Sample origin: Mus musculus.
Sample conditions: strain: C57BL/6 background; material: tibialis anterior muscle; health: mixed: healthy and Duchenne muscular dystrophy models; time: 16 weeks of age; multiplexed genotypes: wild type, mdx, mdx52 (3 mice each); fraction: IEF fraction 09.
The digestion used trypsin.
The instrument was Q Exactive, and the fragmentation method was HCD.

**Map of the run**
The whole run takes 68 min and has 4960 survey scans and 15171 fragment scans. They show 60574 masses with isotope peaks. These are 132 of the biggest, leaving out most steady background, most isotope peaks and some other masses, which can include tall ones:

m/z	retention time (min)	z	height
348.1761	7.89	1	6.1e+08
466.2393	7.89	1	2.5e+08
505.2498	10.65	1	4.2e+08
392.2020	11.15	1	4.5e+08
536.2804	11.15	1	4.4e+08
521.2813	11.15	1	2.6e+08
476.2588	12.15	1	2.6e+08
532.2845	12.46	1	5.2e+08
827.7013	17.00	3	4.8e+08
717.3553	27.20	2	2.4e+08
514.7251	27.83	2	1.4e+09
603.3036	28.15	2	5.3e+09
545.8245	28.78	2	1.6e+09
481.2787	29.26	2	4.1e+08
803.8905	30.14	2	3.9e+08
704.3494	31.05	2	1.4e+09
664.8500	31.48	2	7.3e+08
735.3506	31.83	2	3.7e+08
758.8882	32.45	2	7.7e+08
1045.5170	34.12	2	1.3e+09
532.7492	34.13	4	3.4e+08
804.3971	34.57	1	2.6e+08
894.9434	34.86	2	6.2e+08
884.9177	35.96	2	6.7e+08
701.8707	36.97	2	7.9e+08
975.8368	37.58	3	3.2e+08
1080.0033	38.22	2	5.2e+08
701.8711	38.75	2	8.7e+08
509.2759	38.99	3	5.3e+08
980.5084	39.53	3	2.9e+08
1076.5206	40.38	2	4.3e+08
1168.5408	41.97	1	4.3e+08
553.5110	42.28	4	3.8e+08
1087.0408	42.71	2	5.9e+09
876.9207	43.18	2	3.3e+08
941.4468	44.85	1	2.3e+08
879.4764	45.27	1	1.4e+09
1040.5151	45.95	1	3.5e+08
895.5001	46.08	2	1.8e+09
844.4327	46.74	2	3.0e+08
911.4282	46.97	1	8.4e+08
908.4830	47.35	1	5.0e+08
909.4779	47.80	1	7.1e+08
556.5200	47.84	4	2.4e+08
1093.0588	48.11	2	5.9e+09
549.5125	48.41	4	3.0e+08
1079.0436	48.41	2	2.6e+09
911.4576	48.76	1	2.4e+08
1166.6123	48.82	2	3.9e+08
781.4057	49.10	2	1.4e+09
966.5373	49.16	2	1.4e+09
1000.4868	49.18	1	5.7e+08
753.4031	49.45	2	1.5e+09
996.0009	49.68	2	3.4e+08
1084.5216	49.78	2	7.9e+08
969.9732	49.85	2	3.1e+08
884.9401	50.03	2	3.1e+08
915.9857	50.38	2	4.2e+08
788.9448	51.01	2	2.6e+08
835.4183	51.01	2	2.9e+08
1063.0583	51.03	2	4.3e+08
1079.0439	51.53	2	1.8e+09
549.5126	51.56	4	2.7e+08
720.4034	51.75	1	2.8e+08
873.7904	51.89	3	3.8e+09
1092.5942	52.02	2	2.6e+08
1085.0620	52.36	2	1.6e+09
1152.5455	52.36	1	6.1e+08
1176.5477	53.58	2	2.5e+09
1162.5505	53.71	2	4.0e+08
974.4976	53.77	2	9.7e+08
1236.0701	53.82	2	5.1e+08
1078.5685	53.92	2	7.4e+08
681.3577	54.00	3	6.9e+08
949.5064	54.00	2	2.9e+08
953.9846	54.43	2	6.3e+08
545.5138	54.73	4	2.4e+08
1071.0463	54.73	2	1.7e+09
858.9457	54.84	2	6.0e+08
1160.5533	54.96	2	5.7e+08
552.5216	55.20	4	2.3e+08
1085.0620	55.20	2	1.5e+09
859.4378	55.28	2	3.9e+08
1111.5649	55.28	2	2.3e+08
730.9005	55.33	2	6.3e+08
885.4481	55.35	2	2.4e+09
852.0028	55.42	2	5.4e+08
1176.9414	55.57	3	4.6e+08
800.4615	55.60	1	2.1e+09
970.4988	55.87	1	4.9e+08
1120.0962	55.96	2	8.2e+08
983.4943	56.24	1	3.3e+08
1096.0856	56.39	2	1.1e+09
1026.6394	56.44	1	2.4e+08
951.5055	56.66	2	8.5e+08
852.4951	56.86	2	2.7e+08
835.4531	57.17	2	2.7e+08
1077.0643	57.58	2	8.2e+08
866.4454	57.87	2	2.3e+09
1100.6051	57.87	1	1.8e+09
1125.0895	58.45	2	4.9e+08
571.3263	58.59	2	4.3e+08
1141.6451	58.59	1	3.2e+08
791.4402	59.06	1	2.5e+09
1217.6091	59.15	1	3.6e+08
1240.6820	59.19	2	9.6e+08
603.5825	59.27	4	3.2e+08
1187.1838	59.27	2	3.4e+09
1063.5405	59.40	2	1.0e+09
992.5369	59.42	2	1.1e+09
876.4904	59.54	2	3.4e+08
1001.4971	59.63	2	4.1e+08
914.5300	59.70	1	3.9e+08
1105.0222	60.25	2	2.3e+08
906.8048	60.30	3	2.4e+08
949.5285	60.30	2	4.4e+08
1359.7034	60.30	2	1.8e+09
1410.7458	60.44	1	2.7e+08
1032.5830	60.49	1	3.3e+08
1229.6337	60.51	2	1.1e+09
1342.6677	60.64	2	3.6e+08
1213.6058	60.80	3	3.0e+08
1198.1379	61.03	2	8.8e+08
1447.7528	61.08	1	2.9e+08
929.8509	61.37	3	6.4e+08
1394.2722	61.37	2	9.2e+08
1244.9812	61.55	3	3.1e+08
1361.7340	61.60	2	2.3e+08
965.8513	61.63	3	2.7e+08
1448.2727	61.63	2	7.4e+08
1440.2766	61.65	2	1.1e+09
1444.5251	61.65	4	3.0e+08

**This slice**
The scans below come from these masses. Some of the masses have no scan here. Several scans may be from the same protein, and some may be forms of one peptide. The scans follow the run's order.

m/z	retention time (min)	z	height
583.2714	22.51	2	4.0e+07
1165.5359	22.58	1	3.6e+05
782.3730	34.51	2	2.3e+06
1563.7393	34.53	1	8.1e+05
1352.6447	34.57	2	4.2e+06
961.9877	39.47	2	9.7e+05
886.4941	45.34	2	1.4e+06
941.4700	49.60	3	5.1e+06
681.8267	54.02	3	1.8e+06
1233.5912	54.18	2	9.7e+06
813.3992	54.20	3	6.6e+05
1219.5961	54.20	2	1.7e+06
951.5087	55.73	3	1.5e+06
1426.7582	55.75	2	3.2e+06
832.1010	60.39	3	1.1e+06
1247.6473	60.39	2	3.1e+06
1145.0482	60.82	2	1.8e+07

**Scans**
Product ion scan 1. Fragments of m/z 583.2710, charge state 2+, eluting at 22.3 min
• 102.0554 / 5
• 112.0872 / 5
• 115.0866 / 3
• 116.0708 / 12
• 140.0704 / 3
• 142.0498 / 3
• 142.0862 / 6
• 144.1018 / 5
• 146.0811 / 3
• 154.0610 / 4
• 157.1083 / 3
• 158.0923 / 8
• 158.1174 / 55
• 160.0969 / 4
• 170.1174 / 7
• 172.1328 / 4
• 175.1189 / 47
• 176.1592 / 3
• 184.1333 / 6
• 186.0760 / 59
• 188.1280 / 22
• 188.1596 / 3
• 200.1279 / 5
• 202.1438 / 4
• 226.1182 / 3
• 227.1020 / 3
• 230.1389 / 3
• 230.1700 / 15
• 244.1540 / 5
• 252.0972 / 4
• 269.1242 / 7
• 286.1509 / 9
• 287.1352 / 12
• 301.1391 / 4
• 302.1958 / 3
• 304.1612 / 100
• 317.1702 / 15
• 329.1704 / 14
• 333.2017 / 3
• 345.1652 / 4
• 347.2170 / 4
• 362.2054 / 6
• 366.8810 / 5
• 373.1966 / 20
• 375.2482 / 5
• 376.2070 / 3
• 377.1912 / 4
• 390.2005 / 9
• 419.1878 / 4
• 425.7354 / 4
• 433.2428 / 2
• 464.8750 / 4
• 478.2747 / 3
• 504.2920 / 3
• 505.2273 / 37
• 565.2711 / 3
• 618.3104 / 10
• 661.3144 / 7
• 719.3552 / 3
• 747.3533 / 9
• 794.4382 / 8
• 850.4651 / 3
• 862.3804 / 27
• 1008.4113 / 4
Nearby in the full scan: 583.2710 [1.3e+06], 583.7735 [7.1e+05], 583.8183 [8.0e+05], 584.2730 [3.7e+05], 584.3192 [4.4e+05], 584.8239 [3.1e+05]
Rank 1: (tmt)-C(cam)DLEDER - 99%
Source protein: Ras-related protein Rap-1A (Rap1a, P62835) (or a close relative)
Annotated peaks: [(102.0554, "imm. E"), (112.0872, "imm. R-NH3"), (157.1083, "y(1)-H2O"), (158.0923, "y(1)-NH3"), (175.1189, "y(1)"), (230.1700, "cleaved tag"), (286.1509, "y(2)-H2O"), (287.1352, "y(2)-NH3"), (304.1612, "y(2)"), (362.2054, "a(1)"), (390.2005, "b(1)"), (419.1878, "y(3)"), (505.2273, "b(2)"), (618.3104, "b(3)"), (661.3144, "y(5)"), (719.3552, "a(4)"), (747.3533, "b(4)"), (862.3804, "b(5)")]

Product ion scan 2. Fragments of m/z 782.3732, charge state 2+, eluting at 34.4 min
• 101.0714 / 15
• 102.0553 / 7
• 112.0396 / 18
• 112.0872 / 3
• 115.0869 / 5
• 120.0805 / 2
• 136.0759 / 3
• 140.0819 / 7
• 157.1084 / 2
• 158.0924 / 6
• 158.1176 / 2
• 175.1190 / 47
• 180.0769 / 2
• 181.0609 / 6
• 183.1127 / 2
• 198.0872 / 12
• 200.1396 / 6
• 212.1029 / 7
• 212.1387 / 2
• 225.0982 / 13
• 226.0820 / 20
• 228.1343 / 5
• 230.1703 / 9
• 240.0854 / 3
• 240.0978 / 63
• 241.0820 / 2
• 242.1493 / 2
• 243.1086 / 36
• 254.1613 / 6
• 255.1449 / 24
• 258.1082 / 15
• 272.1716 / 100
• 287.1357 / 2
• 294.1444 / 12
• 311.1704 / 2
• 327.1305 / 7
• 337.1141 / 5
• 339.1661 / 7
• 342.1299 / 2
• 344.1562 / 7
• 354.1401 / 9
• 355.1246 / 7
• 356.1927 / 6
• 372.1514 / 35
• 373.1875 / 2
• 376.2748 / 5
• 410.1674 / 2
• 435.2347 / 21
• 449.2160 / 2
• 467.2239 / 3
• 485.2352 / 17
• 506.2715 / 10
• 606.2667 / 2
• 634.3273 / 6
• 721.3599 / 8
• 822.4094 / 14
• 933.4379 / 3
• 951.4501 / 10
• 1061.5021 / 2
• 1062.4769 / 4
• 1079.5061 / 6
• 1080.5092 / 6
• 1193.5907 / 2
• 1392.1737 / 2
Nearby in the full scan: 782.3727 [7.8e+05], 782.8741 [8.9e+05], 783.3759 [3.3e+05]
Rank 1: (ac)-SQNLQETSQAYPR - 99%
Source protein: Myogenesis-regulating glycosidase (Myorg, Q69ZQ1)
Annotated peaks: [(101.0714, "imm. Q"), (102.0553, "a(1)"), (112.0872, "imm. R-NH3"), (136.0759, "imm. Y"), (157.1084, "y(1)-H2O"), (158.0924, "y(1)-NH3"), (175.1190, "y(1)"), (200.1396, "int(NL-CO)"), (228.1343, "int(NL)"), (240.0978, "b(2)-H2O"), (241.0820, "b(2)-NH3"), (242.1493, "int(LQ)"), (243.1086, "int(QN)"), (254.1613, "y(2)-H2O"), (255.1449, "y(2)-NH3"), (258.1082, "b(2)"), (272.1716, "y(2)"), (287.1357, "int(SQA)"), (344.1562, "a(3)"), (354.1401, "b(3)-H2O"), (355.1246, "b(3)-NH3"), (356.1927, "int(QNL)"), (372.1514, "b(3)"), (435.2347, "y(3)"), (467.2239, "b(4)-H2O"), (485.2352, "b(4)"), (506.2715, "y(4)"), (634.3273, "y(5)"), (721.3599, "y(6)"), (822.4094, "y(7)"), (933.4379, "y(8)-H2O"), (951.4501, "y(8)"), (1061.5021, "y(9)-H2O"), (1062.4769, "y(9)-NH3"), (1079.5061, "y(9)"), (1080.5092, "y(9) M+1")]

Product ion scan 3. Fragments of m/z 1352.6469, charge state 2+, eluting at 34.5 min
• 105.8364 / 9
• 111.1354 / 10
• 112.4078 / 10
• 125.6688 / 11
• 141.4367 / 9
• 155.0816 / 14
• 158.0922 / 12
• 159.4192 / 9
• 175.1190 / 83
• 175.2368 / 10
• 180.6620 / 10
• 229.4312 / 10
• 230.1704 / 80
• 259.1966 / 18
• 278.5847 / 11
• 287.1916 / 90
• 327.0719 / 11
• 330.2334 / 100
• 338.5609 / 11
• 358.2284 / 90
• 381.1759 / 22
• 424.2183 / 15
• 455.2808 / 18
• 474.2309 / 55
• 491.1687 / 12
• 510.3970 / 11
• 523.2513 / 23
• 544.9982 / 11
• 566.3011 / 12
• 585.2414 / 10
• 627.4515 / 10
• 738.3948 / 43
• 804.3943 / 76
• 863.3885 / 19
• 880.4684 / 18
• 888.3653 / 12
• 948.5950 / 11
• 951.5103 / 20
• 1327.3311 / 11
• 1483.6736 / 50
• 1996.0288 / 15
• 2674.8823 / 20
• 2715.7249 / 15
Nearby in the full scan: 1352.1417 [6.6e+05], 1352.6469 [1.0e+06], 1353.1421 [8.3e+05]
Rank 1: (tmt)-GAPPGEAAAPGDGPGGGGSGGLSPEPSDR as its M+1 isotope - 90%
Source protein: Starch-binding domain-containing protein 1 (Stbd1, Q8C7E7)
Annotated peaks: [(155.0816, "int(PG)"), (158.0922, "y(1)-NH3"), (175.1190, "y(1)"), (230.1704, "cleaved tag"), (259.1966, "a(1)"), (287.1916, "b(1)"), (330.2334, "a(2)"), (358.2284, "b(2)"), (381.1759, "int(PPGE)"), (455.2808, "b(3)"), (474.2309, "y(4)"), (523.2513, "int(PPGEAA)"), (738.3948, "b(6)"), (880.4684, "b(8)"), (951.5103, "b(9)"), (1483.6736, "y(17)")]

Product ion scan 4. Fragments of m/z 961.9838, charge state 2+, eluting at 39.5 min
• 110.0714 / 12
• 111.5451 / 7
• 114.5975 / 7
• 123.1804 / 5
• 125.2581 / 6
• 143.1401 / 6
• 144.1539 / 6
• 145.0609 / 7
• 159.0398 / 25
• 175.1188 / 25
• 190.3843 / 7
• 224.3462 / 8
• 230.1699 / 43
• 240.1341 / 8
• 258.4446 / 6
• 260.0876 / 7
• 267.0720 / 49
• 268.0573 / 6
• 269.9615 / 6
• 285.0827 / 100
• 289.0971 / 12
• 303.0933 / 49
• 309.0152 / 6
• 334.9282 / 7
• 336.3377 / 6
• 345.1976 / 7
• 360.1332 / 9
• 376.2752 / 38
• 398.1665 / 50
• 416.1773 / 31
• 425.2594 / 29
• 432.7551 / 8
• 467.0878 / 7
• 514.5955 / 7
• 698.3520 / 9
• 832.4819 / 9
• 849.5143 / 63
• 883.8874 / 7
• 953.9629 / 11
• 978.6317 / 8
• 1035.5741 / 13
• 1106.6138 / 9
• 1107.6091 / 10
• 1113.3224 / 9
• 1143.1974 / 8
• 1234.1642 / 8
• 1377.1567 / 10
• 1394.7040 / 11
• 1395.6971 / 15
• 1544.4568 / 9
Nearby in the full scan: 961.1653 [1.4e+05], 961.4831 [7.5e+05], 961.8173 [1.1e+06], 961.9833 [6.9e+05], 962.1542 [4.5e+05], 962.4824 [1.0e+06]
Rank 1: unidentified

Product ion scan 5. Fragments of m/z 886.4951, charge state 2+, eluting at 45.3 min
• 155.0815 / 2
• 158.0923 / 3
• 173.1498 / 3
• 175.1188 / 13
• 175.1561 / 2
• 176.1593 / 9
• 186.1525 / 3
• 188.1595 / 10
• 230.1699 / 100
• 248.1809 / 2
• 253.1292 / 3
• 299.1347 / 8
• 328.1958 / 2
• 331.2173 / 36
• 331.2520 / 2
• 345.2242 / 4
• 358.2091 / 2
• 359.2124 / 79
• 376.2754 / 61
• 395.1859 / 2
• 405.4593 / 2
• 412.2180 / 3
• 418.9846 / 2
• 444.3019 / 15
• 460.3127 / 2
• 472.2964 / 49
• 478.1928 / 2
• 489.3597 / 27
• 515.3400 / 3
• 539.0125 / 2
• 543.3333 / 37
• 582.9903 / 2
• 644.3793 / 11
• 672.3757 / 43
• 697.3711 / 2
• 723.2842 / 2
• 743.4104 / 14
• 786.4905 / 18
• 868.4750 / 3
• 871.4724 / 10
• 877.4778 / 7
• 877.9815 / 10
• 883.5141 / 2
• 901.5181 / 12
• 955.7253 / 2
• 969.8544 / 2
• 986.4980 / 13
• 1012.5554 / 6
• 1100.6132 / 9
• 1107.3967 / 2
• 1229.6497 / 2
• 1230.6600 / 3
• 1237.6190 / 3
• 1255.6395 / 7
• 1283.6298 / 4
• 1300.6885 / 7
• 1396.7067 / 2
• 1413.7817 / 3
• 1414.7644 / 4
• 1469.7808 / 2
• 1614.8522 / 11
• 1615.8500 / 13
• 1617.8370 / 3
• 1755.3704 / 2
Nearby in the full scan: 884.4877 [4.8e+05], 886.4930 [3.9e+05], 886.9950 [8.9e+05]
Rank 1: (tmt)-ELAEAQDD(-h2o)SILK(tmt) - 70%; (tmt)-ELAEAQDDS(-h2o)ILK(tmt) - 15%
The fragments leave the site open.
Source protein: ATP synthase F(0) complex subunit e, mitochondrial (Atp5me, Q06185)
Annotated peaks under the best match: [(230.1699, "cleaved tag"), (331.2173, "a(1)"), (359.2124, "b(1)"), (376.2754, "y(1)"), (444.3019, "a(2)"), (472.2964, "b(2)"), (489.3597, "y(2)"), (515.3400, "a(3)"), (543.3333, "b(3)"), (644.3793, "a(4)"), (672.3757, "b(4)"), (743.4104, "b(5)"), (786.4905, "y(5)"), (871.4724, "b(6)"), (877.9815, "parent-NH3(2+)"), (883.5141, "y(6)-H2O"), (901.5181, "y(6)"), (986.4980, "b(7)"), (1012.5554, "y(7)-NH3"), (1100.6132, "y(8)"), (1229.6497, "y(9)"), (1230.6600, "y(9) M+1"), (1255.6395, "a(10)"), (1283.6298, "b(10)"), (1300.6885, "y(10)"), (1396.7067, "b(11)"), (1413.7817, "y(11)")]

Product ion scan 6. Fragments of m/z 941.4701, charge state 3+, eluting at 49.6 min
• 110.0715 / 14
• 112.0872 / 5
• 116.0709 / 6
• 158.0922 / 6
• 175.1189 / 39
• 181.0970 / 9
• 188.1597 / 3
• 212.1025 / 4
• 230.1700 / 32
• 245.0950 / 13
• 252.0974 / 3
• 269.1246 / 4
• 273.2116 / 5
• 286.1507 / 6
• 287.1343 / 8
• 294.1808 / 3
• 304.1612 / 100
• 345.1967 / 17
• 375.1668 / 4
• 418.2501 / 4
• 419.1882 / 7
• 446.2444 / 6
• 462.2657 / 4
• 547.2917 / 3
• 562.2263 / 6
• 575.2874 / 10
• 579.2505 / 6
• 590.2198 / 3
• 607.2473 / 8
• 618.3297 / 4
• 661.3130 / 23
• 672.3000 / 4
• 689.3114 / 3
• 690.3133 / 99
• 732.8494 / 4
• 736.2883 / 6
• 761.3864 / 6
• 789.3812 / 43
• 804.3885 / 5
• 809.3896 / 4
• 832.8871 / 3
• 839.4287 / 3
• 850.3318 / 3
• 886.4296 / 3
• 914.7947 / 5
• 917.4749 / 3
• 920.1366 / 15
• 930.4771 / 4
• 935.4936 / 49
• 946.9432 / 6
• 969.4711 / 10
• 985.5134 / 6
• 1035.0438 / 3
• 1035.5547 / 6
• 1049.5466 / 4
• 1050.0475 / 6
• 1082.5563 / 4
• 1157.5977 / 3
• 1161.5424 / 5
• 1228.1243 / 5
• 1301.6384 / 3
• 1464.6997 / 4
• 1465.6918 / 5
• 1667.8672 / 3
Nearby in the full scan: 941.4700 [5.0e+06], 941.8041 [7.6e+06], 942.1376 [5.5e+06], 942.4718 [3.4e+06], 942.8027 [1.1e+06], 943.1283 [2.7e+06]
Relative to scan 1, this peptide measures about 1656.86 Da heavier. Shared peaks include that scan's y(1), y(2), y(3) and y(5).
Rank 1: (tmt)-DTEDVPM(ox)ILVGNK(tmt)C(cam)DLEDER - 99%
Source protein: Ras-related protein Rap-1A (Rap1a, P62835)
Annotated peaks: [(112.0872, "imm. R-NH3"), (158.0922, "y(1)-NH3"), (175.1189, "y(1)"), (230.1700, "cleaved tag"), (245.0950, "int(PM(ox))"), (286.1507, "y(2)-H2O"), (287.1343, "y(2)-NH3"), (304.1612, "y(2)"), (345.1967, "b(1)"), (418.2501, "a(2)"), (419.1882, "y(3)"), (446.2444, "b(2)"), (547.2917, "a(3)"), (575.2874, "b(3)"), (661.3130, "y(5)"), (672.3000, "b(4)-H2O"), (690.3133, "b(4)"), (732.8494, "y(10)(2+)"), (761.3864, "a(5)"), (789.3812, "b(5)"), (886.4296, "b(6)"), (920.1366, "parent-CH4SO(3+)"), (969.4711, "b(7)-CH4SO"), (1082.5563, "b(8)-CH4SO"), (1464.6997, "y(10)"), (1465.6918, "y(10) M+1")]

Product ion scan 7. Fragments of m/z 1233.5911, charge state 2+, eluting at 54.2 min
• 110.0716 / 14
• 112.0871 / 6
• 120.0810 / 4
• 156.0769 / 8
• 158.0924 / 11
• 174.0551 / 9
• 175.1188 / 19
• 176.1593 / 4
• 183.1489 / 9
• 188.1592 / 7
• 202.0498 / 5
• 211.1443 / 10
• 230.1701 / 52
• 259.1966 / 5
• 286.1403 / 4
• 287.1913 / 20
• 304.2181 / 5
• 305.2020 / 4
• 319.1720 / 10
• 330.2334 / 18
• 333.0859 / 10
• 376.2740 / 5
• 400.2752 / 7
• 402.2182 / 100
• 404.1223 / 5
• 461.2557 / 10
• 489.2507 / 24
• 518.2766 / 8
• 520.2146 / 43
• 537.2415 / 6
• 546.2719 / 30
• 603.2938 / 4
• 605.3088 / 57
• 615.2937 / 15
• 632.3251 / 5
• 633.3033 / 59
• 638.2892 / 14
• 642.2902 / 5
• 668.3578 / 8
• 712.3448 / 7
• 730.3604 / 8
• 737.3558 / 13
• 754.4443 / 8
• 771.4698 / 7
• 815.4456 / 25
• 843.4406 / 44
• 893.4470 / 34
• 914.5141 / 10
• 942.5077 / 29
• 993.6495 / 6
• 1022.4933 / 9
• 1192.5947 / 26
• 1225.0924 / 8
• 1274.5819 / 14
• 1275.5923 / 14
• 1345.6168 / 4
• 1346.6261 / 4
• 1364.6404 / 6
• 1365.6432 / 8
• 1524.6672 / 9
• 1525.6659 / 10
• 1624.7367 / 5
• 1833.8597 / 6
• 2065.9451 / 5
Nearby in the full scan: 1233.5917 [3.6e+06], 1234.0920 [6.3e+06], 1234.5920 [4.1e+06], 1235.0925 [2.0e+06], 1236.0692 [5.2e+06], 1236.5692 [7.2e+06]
Rank 1: (tmt)-GDSGSPLVC(cam)GDAVEGVVTW(diox)GSR - 90%
Source protein: Complement factor D (Cfd, P03953)
Annotated peaks: [(112.0871, "imm. R-NH3"), (158.0924, "y(1)-NH3"), (175.1188, "y(1)"), (183.1489, "int(PL-CO)"), (211.1443, "int(PL)"), (230.1701, "cleaved tag"), (259.1966, "a(1)"), (286.1403, "int(DAV)"), (287.1913, "b(1)"), (319.1720, "y(3)"), (333.0859, "int(C(cam)GD)"), (402.2182, "b(2)"), (404.1223, "int(C(cam)GDA)"), (461.2557, "a(3)"), (489.2507, "b(3)"), (518.2766, "a(4)"), (520.2146, "y(4)-NH3"), (537.2415, "y(4)"), (546.2719, "b(4)"), (605.3088, "a(5)"), (615.2937, "b(5)-H2O"), (633.3033, "b(5)"), (638.2892, "y(5)"), (642.2902, "int(PLVC(cam)GD)"), (712.3448, "b(6)-H2O"), (730.3604, "b(6)"), (737.3558, "y(6)"), (815.4456, "a(7)"), (843.4406, "b(7)"), (893.4470, "y(8)"), (914.5141, "a(8)"), (942.5077, "b(8)"), (1022.4933, "y(9)"), (1192.5947, "y(11)"), (1274.5819, "b(11)"), (1275.5923, "b(11) M+1"), (1345.6168, "b(12)"), (1346.6261, "y(13)-H2O"), (1364.6404, "y(13)"), (1365.6432, "y(13) M+1"), (1524.6672, "y(14)"), (1525.6659, "y(14) M+1")]

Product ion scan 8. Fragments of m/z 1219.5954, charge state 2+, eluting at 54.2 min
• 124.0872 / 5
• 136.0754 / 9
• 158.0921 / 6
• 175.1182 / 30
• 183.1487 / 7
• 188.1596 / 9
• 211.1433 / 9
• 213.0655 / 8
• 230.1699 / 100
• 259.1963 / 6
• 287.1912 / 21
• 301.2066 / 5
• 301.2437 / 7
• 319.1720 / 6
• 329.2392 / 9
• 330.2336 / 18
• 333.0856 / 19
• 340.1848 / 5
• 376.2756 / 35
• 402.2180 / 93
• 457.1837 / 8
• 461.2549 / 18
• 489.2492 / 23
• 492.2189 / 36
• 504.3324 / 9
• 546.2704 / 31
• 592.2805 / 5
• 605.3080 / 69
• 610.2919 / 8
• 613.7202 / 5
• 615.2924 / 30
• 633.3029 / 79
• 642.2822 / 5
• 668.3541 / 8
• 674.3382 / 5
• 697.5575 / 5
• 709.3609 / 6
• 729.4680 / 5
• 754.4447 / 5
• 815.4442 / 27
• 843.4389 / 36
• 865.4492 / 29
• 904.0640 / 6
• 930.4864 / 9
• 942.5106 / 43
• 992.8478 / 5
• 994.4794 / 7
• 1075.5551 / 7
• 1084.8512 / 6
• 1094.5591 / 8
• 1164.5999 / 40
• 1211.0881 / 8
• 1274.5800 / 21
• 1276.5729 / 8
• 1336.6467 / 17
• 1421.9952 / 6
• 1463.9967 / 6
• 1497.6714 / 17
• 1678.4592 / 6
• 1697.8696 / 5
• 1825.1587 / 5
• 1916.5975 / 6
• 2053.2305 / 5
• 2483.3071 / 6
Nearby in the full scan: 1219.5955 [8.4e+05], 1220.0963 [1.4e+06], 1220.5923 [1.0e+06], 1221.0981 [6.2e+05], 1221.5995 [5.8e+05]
Relative to scan 7, this peptide measures about 27.99 Da lighter. Shared peaks include scan 7's b(3), b(4), b(5), b(7), b(8), b(11), y(1) and y(3). Moved by the same mass: scan 7's y(5) to 610.2919, y(6) to 709.3609, y(8) to 865.4492, y(11) to 1164.5999, y(13) to 1336.6467.
Rank 1: (tmt)-GDSGSPLVC(cam)GDAVEGVVTW(kyn)GSR - 90%
Source protein: Complement factor D (Cfd, P03953)
Annotated peaks: [(158.0921, "y(1)-NH3"), (175.1182, "y(1)"), (183.1487, "int(PL-CO)"), (211.1433, "int(PL)"), (230.1699, "cleaved tag"), (259.1963, "a(1)"), (287.1912, "b(1)"), (319.1720, "y(3)"), (333.0856, "int(C(cam)GD)"), (402.2180, "b(2)"), (461.2549, "a(3)"), (489.2492, "b(3)"), (492.2189, "y(4)-NH3"), (546.2704, "b(4)"), (592.2805, "y(5)-H2O"), (605.3080, "a(5)"), (610.2919, "y(5)"), (615.2924, "b(5)-H2O"), (633.3029, "b(5)"), (709.3609, "y(6)"), (815.4442, "a(7)"), (843.4389, "b(7)"), (865.4492, "y(8)"), (942.5106, "b(8)"), (1075.5551, "y(10)-H2O"), (1164.5999, "y(11)"), (1211.0881, "parent-NH3(2+)"), (1274.5800, "b(11)"), (1336.6467, "y(13)")]

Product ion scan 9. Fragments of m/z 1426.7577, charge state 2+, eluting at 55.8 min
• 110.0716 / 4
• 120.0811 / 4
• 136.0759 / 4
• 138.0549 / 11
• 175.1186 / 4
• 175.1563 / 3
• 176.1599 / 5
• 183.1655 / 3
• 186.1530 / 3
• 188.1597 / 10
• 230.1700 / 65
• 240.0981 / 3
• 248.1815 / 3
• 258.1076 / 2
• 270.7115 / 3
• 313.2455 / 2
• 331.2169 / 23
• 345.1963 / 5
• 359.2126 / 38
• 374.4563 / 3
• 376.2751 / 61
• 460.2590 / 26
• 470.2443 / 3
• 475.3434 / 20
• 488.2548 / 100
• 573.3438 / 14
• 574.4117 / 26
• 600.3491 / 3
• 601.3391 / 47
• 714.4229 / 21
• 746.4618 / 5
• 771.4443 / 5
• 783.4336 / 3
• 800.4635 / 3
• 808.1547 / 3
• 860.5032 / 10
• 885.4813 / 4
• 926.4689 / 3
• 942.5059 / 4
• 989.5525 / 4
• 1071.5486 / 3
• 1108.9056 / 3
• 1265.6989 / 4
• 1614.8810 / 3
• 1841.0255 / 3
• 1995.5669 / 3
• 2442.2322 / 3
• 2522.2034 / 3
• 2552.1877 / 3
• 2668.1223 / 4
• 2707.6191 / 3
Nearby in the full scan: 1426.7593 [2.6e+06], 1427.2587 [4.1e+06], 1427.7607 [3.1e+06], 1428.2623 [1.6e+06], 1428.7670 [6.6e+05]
Rank 1: (tmt)-EEIIGNGEQQFIYIENGDVVK(tmt) - 99%
Source protein: Endoribonuclease LACTB2 (Lactb2, Q99KR3)
Annotated peaks: [(120.0811, "imm. F"), (136.0759, "imm. Y"), (230.1700, "cleaved tag"), (240.0981, "int(EQ-H2O)"), (258.1076, "int(EQ)"), (331.2169, "a(1)"), (359.2126, "b(1)"), (376.2751, "y(1)"), (460.2590, "a(2)"), (470.2443, "b(2)-H2O"), (475.3434, "y(2)"), (488.2548, "b(2)"), (573.3438, "a(3)"), (574.4117, "y(3)"), (601.3391, "b(3)"), (714.4229, "b(4)"), (746.4618, "y(5)"), (771.4443, "b(5)"), (860.5032, "y(6)"), (885.4813, "b(6)"), (942.5059, "b(7)"), (989.5525, "y(7)"), (1071.5486, "b(8)"), (1265.6989, "y(9)")]

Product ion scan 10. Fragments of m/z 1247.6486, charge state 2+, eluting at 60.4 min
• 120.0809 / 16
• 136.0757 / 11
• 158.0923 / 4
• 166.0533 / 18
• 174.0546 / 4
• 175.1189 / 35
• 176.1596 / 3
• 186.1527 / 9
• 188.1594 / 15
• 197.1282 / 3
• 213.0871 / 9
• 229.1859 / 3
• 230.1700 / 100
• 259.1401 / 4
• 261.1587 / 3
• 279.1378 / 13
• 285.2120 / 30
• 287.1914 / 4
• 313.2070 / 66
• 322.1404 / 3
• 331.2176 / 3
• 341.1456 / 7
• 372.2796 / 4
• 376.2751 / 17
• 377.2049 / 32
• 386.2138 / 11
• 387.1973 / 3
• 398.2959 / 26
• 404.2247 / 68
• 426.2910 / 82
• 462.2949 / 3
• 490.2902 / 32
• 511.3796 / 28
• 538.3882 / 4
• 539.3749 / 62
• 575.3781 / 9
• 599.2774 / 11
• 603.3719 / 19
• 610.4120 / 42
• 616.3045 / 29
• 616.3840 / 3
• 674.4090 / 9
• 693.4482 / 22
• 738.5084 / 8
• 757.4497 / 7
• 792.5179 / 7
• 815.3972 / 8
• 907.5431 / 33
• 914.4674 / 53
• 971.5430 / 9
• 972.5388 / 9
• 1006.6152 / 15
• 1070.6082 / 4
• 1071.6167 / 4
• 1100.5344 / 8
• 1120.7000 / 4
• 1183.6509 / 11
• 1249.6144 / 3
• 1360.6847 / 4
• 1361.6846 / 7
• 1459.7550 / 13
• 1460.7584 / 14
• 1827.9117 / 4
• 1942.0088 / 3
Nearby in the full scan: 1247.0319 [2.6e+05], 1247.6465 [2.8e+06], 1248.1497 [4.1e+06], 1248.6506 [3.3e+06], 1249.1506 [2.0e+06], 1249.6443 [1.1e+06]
Rank 1: (tmt)-M(ox)LIAM(ox)VDVIFADVAQPDQTR - 99%
Source protein: rRNA 2'-O-methyltransferase fibrillarin (Fbl, P35550)
Annotated peaks: [(120.0809, "imm. F"), (158.0923, "y(1)-NH3"), (175.1189, "y(1)"), (230.1700, "cleaved tag"), (259.1401, "y(2)-NH3"), (341.1456, "int(QPD)"), (377.2049, "b(1)"), (386.2138, "y(3)-H2O"), (387.1973, "y(3)-NH3"), (404.2247, "y(3)"), (426.2910, "b(2)-CH4SO"), (462.2949, "a(2)"), (490.2902, "b(2)"), (539.3749, "b(3)-CH4SO"), (575.3781, "a(3)"), (599.2774, "y(5)-NH3"), (603.3719, "b(3)"), (610.4120, "b(4)-CH4SO"), (616.3045, "y(5)"), (674.4090, "b(4)"), (757.4497, "b(5)-CH4SO"), (815.3972, "y(7)"), (914.4674, "y(8)"), (971.5430, "b(7)-CH4SO"), (972.5388, "b(7)-CH4SO M+1"), (1070.6082, "b(8)-CH4SO"), (1071.6167, "b(8)-CH4SO M+1"), (1100.5344, "y(10)"), (1360.6847, "y(12)"), (1459.7550, "y(13)"), (1460.7584, "y(13) M+1"), (1827.9117, "y(17)-CH4SO")]

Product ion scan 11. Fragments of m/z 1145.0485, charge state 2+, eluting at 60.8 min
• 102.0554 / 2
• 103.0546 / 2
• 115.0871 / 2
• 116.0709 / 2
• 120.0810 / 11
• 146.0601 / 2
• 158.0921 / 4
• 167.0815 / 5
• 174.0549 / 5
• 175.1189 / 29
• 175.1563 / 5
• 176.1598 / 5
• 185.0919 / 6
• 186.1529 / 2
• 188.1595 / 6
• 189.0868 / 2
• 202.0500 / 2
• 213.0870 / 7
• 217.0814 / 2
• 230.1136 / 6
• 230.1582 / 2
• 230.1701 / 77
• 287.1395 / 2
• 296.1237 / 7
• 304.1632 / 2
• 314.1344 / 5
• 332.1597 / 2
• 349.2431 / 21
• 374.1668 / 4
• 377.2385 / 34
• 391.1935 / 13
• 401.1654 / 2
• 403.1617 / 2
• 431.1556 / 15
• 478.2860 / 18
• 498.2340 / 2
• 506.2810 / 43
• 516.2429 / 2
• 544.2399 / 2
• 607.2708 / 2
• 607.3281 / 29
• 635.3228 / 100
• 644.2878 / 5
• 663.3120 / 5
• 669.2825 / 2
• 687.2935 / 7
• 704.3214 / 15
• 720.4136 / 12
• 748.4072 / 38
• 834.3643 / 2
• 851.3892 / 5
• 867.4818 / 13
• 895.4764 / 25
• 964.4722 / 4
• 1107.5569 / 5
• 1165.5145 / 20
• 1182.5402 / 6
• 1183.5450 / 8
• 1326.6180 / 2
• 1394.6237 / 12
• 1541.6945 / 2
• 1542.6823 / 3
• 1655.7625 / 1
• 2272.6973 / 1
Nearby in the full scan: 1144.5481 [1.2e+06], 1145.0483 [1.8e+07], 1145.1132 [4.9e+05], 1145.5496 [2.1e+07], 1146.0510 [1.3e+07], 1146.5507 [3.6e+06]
Rank 1: (tmt)-FEELFPDW(diox)IFPSESER - 90%
Source protein: Mitogen-activated protein kinase 9 (Mapk9, Q9WTU6)
Annotated peaks: [(102.0554, "imm. E"), (120.0810, "imm. F"), (158.0921, "y(1)-NH3"), (167.0815, "int(PS-H2O)"), (175.1189, "y(1)"), (185.0919, "int(PS)"), (189.0868, "int(SE-CO)"), (213.0870, "int(PD)"), (217.0814, "int(SE)"), (230.1701, "cleaved tag"), (296.1237, "int(PSE-H2O)"), (304.1632, "y(2)"), (314.1344, "int(PSE)"), (332.1597, "int(W(diox)I)"), (349.2431, "a(1)"), (374.1668, "y(3)-NH3"), (377.2385, "b(1)"), (391.1935, "y(3)"), (401.1654, "int(PSES)"), (431.1556, "int(PDW(diox))"), (478.2860, "a(2)"), (506.2810, "b(2)"), (544.2399, "int(PDW(diox)I)"), (607.2708, "y(5)"), (607.3281, "a(3)"), (635.3228, "b(3)"), (687.2935, "y(6)-NH3"), (704.3214, "y(6)"), (720.4136, "a(4)"), (748.4072, "b(4)"), (834.3643, "y(7)-NH3"), (851.3892, "y(7)"), (867.4818, "a(5)"), (895.4764, "b(5)"), (964.4722, "y(8)"), (1107.5569, "b(7)"), (1165.5145, "y(9)-NH3"), (1182.5402, "y(9)"), (1183.5450, "y(9) M+1"), (1394.6237, "y(11)"), (1541.6945, "y(12)")]

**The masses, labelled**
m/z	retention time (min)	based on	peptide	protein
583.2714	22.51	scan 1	(tmt)-C(cam)DLEDER	Rap1a (or a close relative)
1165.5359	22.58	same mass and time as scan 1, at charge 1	(tmt)-C(cam)DLEDER	Rap1a (or a close relative)
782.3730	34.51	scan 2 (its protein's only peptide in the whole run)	(ac)-SQNLQETSQAYPR	Myorg (rests on one peptide)
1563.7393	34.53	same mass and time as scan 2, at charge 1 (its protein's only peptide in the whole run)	(ac)-SQNLQETSQAYPR	Myorg (rests on one peptide)
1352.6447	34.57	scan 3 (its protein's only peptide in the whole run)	(tmt)-GAPPGEAAAPGDGPGGGGSGGLSPEPSDR as its M+1 isotope	Stbd1 (rests on one peptide)
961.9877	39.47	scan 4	unlabelled	-
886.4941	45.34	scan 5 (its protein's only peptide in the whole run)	(tmt)-ELAEAQDD(-h2o)SILK(tmt) (site uncertain)	Atp5me (rests on one peptide)
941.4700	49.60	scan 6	(tmt)-DTEDVPM(ox)ILVGNK(tmt)C(cam)DLEDER	Rap1a
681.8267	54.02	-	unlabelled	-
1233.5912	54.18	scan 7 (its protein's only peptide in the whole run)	(tmt)-GDSGSPLVC(cam)GDAVEGVVTW(diox)GSR	Cfd (rests on one peptide)
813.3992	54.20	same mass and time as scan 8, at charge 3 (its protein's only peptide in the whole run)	(tmt)-GDSGSPLVC(cam)GDAVEGVVTW(kyn)GSR	Cfd (rests on one peptide)
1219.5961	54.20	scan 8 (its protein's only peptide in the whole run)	(tmt)-GDSGSPLVC(cam)GDAVEGVVTW(kyn)GSR	Cfd (rests on one peptide)
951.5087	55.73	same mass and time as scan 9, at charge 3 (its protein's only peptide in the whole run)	(tmt)-EEIIGNGEQQFIYIENGDVVK(tmt)	Lactb2 (rests on one peptide)
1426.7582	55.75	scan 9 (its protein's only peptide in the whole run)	(tmt)-EEIIGNGEQQFIYIENGDVVK(tmt)	Lactb2 (rests on one peptide)
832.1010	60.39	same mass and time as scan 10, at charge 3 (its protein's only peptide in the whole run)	(tmt)-M(ox)LIAM(ox)VDVIFADVAQPDQTR	Fbl (rests on one peptide)
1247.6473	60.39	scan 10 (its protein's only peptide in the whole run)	(tmt)-M(ox)LIAM(ox)VDVIFADVAQPDQTR	Fbl (rests on one peptide)
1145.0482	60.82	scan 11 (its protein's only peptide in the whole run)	(tmt)-FEELFPDW(diox)IFPSESER	Mapk9 (rests on one peptide)

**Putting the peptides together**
- Scans 1 and 6: 2 peptides of Ras-related protein Rap-1A (Rap1a, P62835). These scans cover residues 105-124 of its 184 residues. 1 of the peptides could also come from a close relative.